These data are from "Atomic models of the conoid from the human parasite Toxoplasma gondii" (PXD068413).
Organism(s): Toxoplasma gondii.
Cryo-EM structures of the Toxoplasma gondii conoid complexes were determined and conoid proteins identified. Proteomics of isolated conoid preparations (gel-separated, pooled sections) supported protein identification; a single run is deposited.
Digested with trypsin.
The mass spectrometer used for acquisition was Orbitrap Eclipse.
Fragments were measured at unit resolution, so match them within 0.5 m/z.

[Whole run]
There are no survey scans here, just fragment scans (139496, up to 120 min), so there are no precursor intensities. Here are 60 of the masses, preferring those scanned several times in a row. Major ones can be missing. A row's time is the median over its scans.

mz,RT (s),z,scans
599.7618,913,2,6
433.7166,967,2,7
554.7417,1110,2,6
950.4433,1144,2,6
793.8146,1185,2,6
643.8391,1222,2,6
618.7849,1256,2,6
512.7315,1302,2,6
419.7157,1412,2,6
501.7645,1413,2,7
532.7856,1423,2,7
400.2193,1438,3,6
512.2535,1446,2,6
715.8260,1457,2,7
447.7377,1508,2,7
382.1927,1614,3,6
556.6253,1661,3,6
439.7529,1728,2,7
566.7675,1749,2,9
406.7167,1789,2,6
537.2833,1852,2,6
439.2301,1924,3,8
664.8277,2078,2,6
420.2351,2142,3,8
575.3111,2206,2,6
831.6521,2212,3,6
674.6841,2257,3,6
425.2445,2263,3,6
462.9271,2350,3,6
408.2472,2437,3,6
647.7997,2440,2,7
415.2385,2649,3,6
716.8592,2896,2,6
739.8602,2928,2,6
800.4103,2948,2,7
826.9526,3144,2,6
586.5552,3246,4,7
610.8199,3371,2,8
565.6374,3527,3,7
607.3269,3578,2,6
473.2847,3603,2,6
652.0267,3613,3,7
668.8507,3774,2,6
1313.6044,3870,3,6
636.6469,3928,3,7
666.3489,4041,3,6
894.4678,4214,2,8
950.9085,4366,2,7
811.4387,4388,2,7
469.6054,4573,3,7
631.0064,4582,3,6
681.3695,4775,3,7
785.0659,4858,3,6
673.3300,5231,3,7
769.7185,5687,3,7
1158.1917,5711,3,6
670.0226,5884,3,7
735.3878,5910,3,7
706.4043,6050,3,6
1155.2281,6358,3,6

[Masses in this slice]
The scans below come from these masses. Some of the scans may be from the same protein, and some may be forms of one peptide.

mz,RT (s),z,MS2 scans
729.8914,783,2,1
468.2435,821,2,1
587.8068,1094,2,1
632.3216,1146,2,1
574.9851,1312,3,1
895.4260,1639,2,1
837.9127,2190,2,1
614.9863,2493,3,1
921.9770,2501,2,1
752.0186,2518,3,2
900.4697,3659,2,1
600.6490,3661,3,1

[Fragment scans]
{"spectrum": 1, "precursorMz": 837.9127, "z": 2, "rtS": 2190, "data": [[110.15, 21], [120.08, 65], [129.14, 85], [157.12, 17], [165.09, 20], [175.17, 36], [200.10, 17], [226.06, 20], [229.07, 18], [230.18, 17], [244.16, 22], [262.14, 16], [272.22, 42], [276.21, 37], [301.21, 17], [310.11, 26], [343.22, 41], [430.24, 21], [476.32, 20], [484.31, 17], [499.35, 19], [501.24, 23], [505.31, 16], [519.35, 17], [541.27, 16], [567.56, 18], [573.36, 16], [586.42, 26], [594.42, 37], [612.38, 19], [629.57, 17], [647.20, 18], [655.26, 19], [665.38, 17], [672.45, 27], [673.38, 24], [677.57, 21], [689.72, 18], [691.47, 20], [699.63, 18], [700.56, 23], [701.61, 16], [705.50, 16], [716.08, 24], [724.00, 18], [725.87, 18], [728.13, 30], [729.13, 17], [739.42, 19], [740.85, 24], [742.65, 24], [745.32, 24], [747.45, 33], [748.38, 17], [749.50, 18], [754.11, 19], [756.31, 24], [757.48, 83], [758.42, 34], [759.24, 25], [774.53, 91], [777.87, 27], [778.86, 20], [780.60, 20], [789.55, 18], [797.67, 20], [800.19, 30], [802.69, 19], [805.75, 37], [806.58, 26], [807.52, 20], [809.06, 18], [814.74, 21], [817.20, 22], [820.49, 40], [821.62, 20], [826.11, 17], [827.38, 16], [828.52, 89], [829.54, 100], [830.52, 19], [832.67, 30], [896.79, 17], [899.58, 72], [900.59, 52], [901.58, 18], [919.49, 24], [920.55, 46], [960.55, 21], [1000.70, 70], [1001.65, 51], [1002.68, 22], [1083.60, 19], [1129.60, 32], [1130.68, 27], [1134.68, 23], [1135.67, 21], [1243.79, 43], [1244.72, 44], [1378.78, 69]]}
Peak assignments: 175.17 [y1]; 272.22 [y2]; 343.22 [y3]; 499.35 [y5]; 586.42 [y6]; 700.56 [y7]; 757.48 [y8]; 828.52 [y9]; 899.58 [y10]; 1000.70 [y11]; 1129.60 [y12]; 1243.79 [y13]; 157.12 [b2]; 739.42 [y8-H2O]; 129.14 [a2]; 276.21 [a3]; 120.08 [immonium F]; 758.42 [y8 iso1]; 900.59 [y10 iso1]; 1001.65 [y11 iso1]; 1130.68 [y12 iso1]
Plausible peptides:
1) GVFQNETAAGNSGVAPR [0.99]
From: Uncharacterized protein (TGME49_249440, S8ES45)

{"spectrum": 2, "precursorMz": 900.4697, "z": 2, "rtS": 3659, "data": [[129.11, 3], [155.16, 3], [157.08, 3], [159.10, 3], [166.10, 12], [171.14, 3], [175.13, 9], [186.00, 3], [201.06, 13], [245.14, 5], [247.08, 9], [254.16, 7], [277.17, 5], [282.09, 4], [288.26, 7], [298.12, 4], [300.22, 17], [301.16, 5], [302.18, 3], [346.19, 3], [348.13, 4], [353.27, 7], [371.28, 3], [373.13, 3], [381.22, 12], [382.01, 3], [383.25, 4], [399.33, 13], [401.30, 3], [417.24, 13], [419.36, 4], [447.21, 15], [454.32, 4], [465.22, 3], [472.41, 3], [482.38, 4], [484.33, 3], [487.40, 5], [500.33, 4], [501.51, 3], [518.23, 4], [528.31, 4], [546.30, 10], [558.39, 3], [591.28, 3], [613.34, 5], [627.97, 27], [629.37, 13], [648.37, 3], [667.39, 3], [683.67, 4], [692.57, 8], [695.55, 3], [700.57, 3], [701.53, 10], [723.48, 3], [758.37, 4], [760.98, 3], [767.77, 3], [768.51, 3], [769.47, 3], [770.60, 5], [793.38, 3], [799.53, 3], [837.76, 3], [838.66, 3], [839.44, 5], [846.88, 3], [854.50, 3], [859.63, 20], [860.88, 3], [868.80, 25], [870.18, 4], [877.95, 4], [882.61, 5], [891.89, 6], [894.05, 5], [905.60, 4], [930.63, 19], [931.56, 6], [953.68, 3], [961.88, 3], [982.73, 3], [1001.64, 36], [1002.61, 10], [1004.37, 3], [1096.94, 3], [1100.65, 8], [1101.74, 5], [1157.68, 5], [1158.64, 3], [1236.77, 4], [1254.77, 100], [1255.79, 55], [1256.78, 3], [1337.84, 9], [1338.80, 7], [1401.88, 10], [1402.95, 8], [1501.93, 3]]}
Peak assignments: 175.13 [y1]; 487.40 [y4]; 558.39 [y5]; 629.37 [y6]; 859.63 [y8]; 930.63 [y9]; 1001.64 [y10]; 1100.65 [y11]; 1157.68 [y12]; 1254.77 [y13]; 627.97 [y13++]; 1401.88 [y14]; 701.53 [y14++]; 201.06 [b2]; 300.22 [b3]; 399.33 [b4]; 546.30 [b5]; 799.53 [b8]; 1236.77 [y13-H2O]; 692.57 [y14-H2O++]; 381.22 [b4-H2O]; 528.31 [b5-H2O]; 371.28 [a4]; 931.56 [y9 iso1]; 1002.61 [y10 iso1]; 1101.74 [y11 iso1]; 1158.64 [y12 iso1]; 1255.79 [y13 iso1]; 1402.95 [y14 iso1]
Plausible peptides:
1) EAVVM(ox)PGVAATEAAALQR [0.99]
From: Uncharacterized protein (TGRH88_012910, A0A7J6KCF9)

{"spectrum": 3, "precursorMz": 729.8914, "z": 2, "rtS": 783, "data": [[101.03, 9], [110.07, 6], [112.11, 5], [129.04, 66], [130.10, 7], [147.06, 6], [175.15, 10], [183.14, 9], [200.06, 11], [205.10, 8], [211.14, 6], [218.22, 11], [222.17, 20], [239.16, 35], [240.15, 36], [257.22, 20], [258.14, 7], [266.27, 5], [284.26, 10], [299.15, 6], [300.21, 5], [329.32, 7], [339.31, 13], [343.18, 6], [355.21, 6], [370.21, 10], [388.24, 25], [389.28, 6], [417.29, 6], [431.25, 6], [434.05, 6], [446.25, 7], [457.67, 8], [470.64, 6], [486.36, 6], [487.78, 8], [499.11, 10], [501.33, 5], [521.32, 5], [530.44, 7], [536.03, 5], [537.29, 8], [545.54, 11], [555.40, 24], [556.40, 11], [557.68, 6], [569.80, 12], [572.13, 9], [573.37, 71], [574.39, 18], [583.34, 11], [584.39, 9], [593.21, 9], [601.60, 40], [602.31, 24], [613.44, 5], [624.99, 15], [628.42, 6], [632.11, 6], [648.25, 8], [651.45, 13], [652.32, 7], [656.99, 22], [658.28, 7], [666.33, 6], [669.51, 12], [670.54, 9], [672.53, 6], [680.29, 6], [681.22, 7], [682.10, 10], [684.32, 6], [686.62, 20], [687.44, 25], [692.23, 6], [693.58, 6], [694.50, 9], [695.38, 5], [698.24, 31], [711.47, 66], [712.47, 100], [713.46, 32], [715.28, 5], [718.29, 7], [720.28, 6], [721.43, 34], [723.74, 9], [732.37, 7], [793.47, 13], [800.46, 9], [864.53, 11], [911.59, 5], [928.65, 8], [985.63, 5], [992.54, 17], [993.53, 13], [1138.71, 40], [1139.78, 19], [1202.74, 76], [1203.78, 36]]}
Peak assignments: 147.06 [y1]; 218.22 [y2]; 417.29 [y4]; 545.54 [y5]; 793.47 [y7]; 864.53 [y8]; 992.54 [y9]; 1202.74 [y11]; 257.22 [b2]; 129.04 [y1-H2O]; 329.32 [y3-NH3]; 239.16 [b2-H2O]; 240.15 [b2-NH3]; 101.03 [a1]; 656.99 [b12++ or y12-H2O++]; 993.53 [y9 iso1]; 1203.78 [y11 iso1]
Plausible peptides:
1) KQPIQATM(ox)QAQAK [0.99]
From: Uncharacterized protein (TGRH88_012910, A0A7J6KCF9)

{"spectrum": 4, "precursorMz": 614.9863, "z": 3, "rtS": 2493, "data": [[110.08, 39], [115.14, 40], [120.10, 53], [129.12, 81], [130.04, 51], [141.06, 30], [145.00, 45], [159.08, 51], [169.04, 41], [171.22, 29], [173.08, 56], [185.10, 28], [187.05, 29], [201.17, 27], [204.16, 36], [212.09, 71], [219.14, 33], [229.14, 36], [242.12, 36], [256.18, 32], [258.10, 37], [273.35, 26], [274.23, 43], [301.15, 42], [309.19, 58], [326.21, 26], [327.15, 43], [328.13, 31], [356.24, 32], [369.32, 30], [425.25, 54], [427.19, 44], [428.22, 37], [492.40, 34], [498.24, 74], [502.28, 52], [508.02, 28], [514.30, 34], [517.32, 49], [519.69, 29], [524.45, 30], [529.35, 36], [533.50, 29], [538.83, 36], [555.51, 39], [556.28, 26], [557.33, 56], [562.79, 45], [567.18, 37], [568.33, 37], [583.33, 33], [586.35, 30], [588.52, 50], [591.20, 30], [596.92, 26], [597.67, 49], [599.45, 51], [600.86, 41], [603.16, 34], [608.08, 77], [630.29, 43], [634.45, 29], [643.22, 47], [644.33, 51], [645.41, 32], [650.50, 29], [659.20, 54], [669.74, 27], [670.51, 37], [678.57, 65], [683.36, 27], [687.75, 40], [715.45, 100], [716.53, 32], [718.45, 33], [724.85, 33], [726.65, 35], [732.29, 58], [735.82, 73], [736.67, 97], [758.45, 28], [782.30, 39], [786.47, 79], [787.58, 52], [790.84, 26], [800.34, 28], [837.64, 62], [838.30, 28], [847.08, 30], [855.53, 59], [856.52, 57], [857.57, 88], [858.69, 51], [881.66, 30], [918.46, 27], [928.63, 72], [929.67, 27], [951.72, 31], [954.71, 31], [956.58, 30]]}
Peak assignments: 204.16 [y2]; 517.32 [y5]; 758.45 [y7]; 855.53 [y8]; 956.58 [y9]; 599.45 [y11++]; 678.57 [y13++]; 735.82 [y14++]; 857.57 [y17++]; 187.05 [b2]; 274.23 [b3]; 159.08 [a2]
Plausible peptides:
1) EGSVDASLQTPLKPTDGK [0.99]
From: Uncharacterized protein (TGRH88_012910, A0A7J6KCF9)

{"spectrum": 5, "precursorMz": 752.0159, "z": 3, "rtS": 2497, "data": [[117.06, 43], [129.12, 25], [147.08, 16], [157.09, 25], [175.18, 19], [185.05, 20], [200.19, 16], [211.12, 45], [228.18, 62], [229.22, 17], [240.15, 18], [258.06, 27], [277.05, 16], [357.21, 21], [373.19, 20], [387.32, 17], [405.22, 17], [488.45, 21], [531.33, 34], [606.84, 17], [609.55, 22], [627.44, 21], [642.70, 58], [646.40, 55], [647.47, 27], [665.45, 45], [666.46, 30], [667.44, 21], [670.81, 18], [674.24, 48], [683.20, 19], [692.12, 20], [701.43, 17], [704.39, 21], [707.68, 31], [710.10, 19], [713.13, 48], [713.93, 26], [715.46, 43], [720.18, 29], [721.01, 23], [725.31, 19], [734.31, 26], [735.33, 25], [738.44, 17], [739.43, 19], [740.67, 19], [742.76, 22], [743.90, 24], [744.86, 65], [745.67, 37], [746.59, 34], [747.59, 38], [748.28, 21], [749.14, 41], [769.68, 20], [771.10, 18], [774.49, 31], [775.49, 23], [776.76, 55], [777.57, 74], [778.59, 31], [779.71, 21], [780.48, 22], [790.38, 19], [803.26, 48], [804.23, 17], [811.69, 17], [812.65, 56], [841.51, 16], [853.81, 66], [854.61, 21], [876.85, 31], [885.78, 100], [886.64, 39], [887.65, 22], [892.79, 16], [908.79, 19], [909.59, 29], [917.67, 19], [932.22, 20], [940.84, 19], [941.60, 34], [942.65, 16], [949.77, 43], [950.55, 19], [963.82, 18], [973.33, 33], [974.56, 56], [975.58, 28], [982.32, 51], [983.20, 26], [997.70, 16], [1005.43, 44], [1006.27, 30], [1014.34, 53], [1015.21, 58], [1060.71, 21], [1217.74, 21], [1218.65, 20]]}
Peak assignments: 175.18 [y1]; 531.33 [y4]; 646.40 [y5]; 774.49 [y6]; 974.56 [y8]; 1217.74 [y10]; 609.55 [y10++]; 674.24 [y11++]; 747.59 [y12++]; 885.78 [y14++]; 949.77 [y15++]; 1014.34 [y16++]; 228.18 [b2]; 357.21 [b3]; 157.09 [y1-H2O]; 200.19 [a2]; 647.47 [y5 iso1]; 975.58 [y8 iso1]; 1218.65 [y10 iso1]
Plausible peptides:
1) VQEQFEM(ox)ENESLKDENLR [0.99]
From: Uncharacterized protein (TGRH88_012910, A0A7J6KCF9)

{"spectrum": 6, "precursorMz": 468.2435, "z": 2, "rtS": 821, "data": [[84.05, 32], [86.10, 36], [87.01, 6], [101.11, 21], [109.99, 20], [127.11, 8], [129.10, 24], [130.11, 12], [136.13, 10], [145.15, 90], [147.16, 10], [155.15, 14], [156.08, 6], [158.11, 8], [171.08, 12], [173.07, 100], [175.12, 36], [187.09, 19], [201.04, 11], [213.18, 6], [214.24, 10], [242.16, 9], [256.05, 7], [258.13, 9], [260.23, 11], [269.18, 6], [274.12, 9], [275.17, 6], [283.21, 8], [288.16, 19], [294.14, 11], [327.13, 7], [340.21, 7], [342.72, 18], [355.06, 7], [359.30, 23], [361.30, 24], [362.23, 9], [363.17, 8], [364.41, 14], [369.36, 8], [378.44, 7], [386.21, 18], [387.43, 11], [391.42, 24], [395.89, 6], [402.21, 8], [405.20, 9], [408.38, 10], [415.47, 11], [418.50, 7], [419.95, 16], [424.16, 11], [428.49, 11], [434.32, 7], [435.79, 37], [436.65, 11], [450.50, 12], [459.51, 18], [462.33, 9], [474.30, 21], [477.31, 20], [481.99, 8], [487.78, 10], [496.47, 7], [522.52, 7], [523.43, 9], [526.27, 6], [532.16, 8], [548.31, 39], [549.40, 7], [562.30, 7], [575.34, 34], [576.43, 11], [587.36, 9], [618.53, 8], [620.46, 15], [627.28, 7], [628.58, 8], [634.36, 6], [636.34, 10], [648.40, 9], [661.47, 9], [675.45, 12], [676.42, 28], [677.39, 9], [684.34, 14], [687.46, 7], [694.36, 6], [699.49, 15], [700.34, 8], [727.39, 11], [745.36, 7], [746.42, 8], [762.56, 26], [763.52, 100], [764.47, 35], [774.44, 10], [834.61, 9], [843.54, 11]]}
Peak assignments: 175.12 [y1]; 474.30 [y4]; 575.34 [y5]; 288.16 [y5++]; 676.42 [y6]; 763.52 [y7]; 834.61 [y8]; 173.07 [b2]; 260.23 [b3]; 462.33 [b5]; 158.11 [y1-NH3]; 745.36 [y7-H2O]; 746.42 [y7-NH3]; 155.15 [b2-H2O]; 242.16 [b3-H2O]; 145.15 [a2]; 434.32 [a5]; 361.30 [y3 or b4]; 459.51 [p-H2O++]; 86.10 [immonium L/I]; 576.43 [y5 iso1]; 677.39 [y6 iso1]; 764.47 [y7 iso1]
Plausible peptides:
1) TASTTLGER [0.99]
From: Uncharacterized protein (TGRH88_012910, A0A7J6KCF9)

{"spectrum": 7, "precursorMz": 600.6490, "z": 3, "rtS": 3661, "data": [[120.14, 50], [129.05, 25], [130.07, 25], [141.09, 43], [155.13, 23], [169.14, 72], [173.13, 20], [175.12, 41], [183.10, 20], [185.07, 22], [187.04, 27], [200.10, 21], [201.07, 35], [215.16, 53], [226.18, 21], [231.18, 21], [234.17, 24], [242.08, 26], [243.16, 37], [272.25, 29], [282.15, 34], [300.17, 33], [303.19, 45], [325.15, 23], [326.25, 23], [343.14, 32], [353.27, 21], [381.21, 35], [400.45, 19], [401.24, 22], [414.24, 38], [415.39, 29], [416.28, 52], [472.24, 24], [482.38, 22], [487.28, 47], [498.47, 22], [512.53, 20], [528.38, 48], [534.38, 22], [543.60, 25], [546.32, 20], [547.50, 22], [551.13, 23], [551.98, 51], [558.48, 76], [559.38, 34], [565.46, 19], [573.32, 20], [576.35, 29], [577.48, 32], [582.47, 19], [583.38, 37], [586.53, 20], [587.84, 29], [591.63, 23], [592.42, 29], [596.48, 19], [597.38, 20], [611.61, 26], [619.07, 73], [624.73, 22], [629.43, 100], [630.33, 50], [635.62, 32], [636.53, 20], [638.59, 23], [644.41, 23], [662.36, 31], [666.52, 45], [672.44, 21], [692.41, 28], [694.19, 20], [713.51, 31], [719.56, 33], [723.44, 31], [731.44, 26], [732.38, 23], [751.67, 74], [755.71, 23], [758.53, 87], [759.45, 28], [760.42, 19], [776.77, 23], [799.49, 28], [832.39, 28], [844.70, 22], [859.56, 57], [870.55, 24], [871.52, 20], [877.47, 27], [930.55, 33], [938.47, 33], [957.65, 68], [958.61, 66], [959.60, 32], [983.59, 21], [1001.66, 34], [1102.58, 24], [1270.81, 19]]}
The same neutral mass as scan 2, in a different charge state and at about the same time. Recurring here: that scan's b8, y1, y4, y5, y6, y8, y9 and y10.
Peak assignments: 175.12 [y1]; 303.19 [y2]; 416.28 [y3]; 487.28 [y4]; 558.48 [y5]; 629.43 [y6]; 758.53 [y7]; 859.56 [y8]; 930.55 [y9]; 1001.66 [y10]; 551.13 [y11++]; 201.07 [b2]; 300.17 [b3]; 546.32 [b5]; 799.49 [b8]; 870.55 [b9]; 586.53 [b12++]; 983.59 [y10-H2O]; 183.10 [b2-H2O]; 282.15 [b3-H2O]; 381.21 [b4-H2O]; 577.48 [b12-H2O++]; 173.13 [a2]; 272.25 [a3]; 559.38 [y5 iso1]; 630.33 [y6 iso1]; 759.45 [y7 iso1]
Plausible peptides:
1) EAVVM(ox)PGVAATEAAALQR [0.99]
From: Uncharacterized protein (TGRH88_012910, A0A7J6KCF9)

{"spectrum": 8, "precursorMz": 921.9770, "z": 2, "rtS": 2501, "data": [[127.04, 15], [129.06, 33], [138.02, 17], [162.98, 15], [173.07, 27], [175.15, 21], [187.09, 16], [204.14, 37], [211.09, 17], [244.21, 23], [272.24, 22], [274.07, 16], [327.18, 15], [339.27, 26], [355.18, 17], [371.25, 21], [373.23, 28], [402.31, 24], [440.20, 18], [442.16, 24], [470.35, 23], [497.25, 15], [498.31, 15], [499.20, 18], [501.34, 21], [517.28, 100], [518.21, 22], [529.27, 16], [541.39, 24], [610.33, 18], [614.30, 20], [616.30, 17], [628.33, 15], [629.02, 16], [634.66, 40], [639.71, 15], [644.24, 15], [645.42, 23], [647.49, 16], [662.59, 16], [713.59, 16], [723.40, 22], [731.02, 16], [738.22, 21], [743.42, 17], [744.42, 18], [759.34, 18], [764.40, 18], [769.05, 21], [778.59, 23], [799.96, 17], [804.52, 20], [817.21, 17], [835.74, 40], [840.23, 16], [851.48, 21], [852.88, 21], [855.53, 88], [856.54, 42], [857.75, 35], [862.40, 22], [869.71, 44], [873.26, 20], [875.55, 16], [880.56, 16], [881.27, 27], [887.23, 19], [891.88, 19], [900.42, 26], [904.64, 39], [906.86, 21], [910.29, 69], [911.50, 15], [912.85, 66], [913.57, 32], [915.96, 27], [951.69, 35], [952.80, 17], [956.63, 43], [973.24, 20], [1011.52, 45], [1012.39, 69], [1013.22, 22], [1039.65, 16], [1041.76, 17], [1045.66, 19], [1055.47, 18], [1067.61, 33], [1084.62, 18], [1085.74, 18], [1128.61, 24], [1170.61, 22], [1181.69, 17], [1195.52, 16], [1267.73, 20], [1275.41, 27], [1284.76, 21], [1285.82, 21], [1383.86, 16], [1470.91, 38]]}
The same neutral mass as scan 4, in a different charge state and at about the same time. The peaks in common include that scan's b2, b3, y2, y5, y8 and y9.
Peak assignments: 204.14 [y2]; 517.28 [y5]; 645.42 [y6]; 855.53 [y8]; 956.63 [y9]; 1084.62 [y10]; 1284.76 [y12]; 1470.91 [y14]; 187.09 [b2]; 274.07 [b3]; 373.23 [b4]; 759.34 [b8]; 129.06 [y1-H2O]; 1267.73 [y12-NH3]; 355.18 [b4-H2O]; 1181.69 [b12-NH3]; 628.33 [b7-H2O or y6-NH3]; 1067.61 [b11-H2O or y10-NH3]; 912.85 [p-H2O++]; 518.21 [y5 iso1]; 856.54 [y8 iso1]; 1285.82 [y12 iso1]
Plausible peptides:
1) EGSVDASLQTPLKPTDGK [0.99]
From: Uncharacterized protein (TGRH88_012910, A0A7J6KCF9)

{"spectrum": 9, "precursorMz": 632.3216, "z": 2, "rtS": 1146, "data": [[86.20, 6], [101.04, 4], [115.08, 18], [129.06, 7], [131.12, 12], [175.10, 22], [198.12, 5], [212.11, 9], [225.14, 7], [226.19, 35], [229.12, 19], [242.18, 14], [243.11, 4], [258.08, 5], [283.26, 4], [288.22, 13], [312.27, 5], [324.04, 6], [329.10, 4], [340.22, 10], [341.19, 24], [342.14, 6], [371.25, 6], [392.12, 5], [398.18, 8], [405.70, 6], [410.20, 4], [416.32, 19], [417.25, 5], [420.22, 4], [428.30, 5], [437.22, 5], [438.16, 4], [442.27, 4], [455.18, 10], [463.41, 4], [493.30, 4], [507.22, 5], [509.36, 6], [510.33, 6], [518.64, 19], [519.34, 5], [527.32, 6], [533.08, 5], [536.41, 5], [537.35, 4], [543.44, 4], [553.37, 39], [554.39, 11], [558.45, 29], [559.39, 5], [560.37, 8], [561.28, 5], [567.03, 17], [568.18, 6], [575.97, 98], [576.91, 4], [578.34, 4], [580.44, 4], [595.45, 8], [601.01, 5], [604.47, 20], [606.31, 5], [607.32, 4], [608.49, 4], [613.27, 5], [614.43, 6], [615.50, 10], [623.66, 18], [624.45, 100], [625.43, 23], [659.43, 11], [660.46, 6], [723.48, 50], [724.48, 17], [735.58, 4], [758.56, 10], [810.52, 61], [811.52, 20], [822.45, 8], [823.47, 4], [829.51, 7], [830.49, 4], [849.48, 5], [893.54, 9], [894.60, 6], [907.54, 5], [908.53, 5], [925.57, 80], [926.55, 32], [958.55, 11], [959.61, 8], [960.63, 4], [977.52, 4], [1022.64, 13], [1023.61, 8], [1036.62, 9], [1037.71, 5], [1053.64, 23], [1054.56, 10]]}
Peak assignments: 175.10 [y1]; 624.45 [y5]; 723.48 [y6]; 822.45 [y7]; 893.54 [y8]; 1022.64 [y9]; 575.97 [y10++]; 242.18 [b2]; 371.25 [b3]; 442.27 [b4]; 519.34 [y4-H2O]; 606.31 [y5-H2O]; 225.14 [b2-NH3]; 623.66 [p-H2O++]; 625.43 [y5 iso1]; 724.48 [y6 iso1]; 823.47 [y7 iso1]; 894.60 [y8 iso1]; 1023.61 [y9 iso1]
Plausible peptides:
1) LQEAVVSM(ox)QSR [0.99]
From: Uncharacterized protein (TGRH88_012910, A0A7J6KCF9)

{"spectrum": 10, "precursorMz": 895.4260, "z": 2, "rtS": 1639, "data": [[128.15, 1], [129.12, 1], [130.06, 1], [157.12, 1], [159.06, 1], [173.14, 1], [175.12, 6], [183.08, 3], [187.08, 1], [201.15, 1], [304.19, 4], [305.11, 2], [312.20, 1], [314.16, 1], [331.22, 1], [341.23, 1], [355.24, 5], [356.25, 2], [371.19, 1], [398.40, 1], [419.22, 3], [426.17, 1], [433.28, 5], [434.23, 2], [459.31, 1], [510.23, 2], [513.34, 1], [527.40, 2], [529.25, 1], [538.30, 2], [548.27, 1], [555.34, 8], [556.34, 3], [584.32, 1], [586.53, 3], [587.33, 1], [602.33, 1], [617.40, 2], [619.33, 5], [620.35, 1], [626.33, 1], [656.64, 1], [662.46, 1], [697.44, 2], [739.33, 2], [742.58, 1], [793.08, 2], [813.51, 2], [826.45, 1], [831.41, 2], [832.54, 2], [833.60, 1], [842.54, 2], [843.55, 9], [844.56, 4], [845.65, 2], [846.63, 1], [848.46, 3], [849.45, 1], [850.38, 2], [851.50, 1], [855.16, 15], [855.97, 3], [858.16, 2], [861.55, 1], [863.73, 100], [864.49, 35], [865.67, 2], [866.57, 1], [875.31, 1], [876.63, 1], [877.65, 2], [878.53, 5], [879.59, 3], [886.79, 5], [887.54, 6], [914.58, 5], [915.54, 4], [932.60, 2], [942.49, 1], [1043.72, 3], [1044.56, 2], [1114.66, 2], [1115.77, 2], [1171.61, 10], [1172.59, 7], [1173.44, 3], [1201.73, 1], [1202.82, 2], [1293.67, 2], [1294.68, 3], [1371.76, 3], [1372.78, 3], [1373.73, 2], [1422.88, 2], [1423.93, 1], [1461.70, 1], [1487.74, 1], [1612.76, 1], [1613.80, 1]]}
Peak assignments: 843.55 [y8]; 914.58 [y9]; 1043.72 [y10]; 1114.66 [y11]; 183.08 [b2-H2O]; 848.46 [a9]; 844.56 [y8 iso1]; 1115.77 [y11 iso1]
Plausible peptides:
1) VTESGDSAEAPESAQLAK [0.90]
From: Uncharacterized protein (TGRH88_012910, A0A7J6KCF9)

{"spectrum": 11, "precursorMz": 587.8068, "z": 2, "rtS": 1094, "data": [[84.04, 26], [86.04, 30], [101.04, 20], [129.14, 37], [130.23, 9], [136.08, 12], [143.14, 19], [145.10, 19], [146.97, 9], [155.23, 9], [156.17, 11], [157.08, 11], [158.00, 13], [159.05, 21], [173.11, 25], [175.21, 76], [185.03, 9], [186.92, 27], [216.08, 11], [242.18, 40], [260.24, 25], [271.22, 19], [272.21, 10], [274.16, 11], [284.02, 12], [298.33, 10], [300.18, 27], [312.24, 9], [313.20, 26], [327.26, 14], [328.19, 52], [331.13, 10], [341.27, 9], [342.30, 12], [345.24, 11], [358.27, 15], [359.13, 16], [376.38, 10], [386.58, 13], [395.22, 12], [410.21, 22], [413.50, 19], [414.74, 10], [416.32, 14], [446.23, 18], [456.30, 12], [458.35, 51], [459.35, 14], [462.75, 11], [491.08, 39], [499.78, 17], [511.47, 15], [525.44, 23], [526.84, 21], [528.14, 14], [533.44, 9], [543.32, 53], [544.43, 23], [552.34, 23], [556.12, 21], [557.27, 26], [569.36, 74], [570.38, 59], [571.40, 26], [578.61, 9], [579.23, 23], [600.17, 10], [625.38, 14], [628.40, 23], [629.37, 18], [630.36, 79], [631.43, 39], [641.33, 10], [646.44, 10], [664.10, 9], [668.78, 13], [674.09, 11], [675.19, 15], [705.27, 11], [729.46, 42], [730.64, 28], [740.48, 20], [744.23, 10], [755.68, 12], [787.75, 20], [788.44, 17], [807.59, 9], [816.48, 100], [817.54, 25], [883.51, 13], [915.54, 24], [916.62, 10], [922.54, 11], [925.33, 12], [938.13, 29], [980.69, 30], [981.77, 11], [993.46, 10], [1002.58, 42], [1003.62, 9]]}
Peak assignments: 175.21 [y1]; 543.32 [y5]; 630.36 [y6]; 729.46 [y7]; 816.48 [y8]; 915.54 [y9]; 458.35 [y9++]; 1002.58 [y10]; 173.11 [b2]; 260.24 [b3]; 155.23 [b2-H2O]; 242.18 [b3-H2O]; 145.10 [a2]; 341.27 [b4-H2O or y3-H2O]; 359.13 [y3 or b4]; 446.23 [b5 or y4]; 544.43 [y5 iso1]; 631.43 [y6 iso1]; 817.54 [y8 iso1]; 916.62 [y9 iso1]; 1003.62 [y10 iso1]
Plausible peptides:
1) TASVSVSPSPSR [0.99]
From: Uncharacterized protein (TGRH88_012910, A0A7J6KCF9)

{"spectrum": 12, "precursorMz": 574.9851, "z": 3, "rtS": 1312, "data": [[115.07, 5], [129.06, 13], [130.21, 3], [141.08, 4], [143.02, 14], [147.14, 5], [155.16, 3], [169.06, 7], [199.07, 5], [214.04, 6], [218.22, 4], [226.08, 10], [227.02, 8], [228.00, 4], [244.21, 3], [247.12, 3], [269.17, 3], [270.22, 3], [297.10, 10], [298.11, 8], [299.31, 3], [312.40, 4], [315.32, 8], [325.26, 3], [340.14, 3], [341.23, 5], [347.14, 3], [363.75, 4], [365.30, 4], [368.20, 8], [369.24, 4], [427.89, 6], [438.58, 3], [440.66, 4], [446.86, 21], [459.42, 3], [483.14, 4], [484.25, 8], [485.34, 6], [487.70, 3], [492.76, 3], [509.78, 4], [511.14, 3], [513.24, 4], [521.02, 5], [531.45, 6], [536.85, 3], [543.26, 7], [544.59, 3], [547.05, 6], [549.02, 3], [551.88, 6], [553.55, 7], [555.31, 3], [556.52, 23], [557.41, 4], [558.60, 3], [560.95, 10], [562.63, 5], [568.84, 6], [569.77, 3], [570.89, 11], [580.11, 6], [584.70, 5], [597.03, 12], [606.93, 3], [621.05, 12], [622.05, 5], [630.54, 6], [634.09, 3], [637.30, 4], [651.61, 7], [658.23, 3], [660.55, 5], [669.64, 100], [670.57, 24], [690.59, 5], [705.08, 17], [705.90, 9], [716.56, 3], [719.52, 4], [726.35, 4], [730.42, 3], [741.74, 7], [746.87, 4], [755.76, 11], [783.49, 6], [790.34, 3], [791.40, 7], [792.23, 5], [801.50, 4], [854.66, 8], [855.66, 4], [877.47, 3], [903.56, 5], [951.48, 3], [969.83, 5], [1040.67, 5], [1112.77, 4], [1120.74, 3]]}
Peak assignments: 147.14 [y1]; 218.22 [y2]; 854.66 [y9]; 1040.67 [y11]; 556.52 [y12++]; 621.05 [y13++]; 669.64 [y14++]; 446.86 [y14+++]; 705.08 [y15++]; 755.76 [y16++]; 143.02 [b2]; 315.32 [b4]; 129.06 [y1-H2O]; 297.10 [b4-H2O]; 368.20 [b5-H2O]; 855.66 [y9 iso1]
Plausible peptides:
1) AAATAPEAADAPKAAVVAK [0.99]
From: Uncharacterized protein (TGRH88_012910, A0A7J6KCF9)

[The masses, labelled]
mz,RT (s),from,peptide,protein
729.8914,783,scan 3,KQPIQATM(ox)QAQAK,Uncharacterized protein (A0A7J6KCF9)
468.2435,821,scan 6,TASTTLGER,Uncharacterized protein (A0A7J6KCF9)
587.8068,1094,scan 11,TASVSVSPSPSR,Uncharacterized protein (A0A7J6KCF9)
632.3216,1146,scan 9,LQEAVVSM(ox)QSR,Uncharacterized protein (A0A7J6KCF9)
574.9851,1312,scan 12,AAATAPEAADAPKAAVVAK,Uncharacterized protein (A0A7J6KCF9)
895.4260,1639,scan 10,VTESGDSAEAPESAQLAK,Uncharacterized protein (A0A7J6KCF9)
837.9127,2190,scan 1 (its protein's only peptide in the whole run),GVFQNETAAGNSGVAPR,Uncharacterized protein (S8ES45) (rests on one peptide)
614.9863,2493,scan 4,EGSVDASLQTPLKPTDGK,Uncharacterized protein (A0A7J6KCF9)
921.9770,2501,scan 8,EGSVDASLQTPLKPTDGK,Uncharacterized protein (A0A7J6KCF9)
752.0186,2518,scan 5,VQEQFEM(ox)ENESLKDENLR,Uncharacterized protein (A0A7J6KCF9)
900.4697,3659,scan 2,EAVVM(ox)PGVAATEAAALQR,Uncharacterized protein (A0A7J6KCF9)
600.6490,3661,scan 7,EAVVM(ox)PGVAATEAAALQR,Uncharacterized protein (A0A7J6KCF9)

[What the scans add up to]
- Scans 2, 3, 4, 5, 6, 7, 8, 9, 10, 11 and 12: 9 peptides of Uncharacterized protein (TGRH88_012910, A0A7J6KCF9). These scans cover residues 146-154, 236-247, 361-373, 513-541, 585-602, 753-770, 1313-1331 and 4479-4496 of its 7911 residues.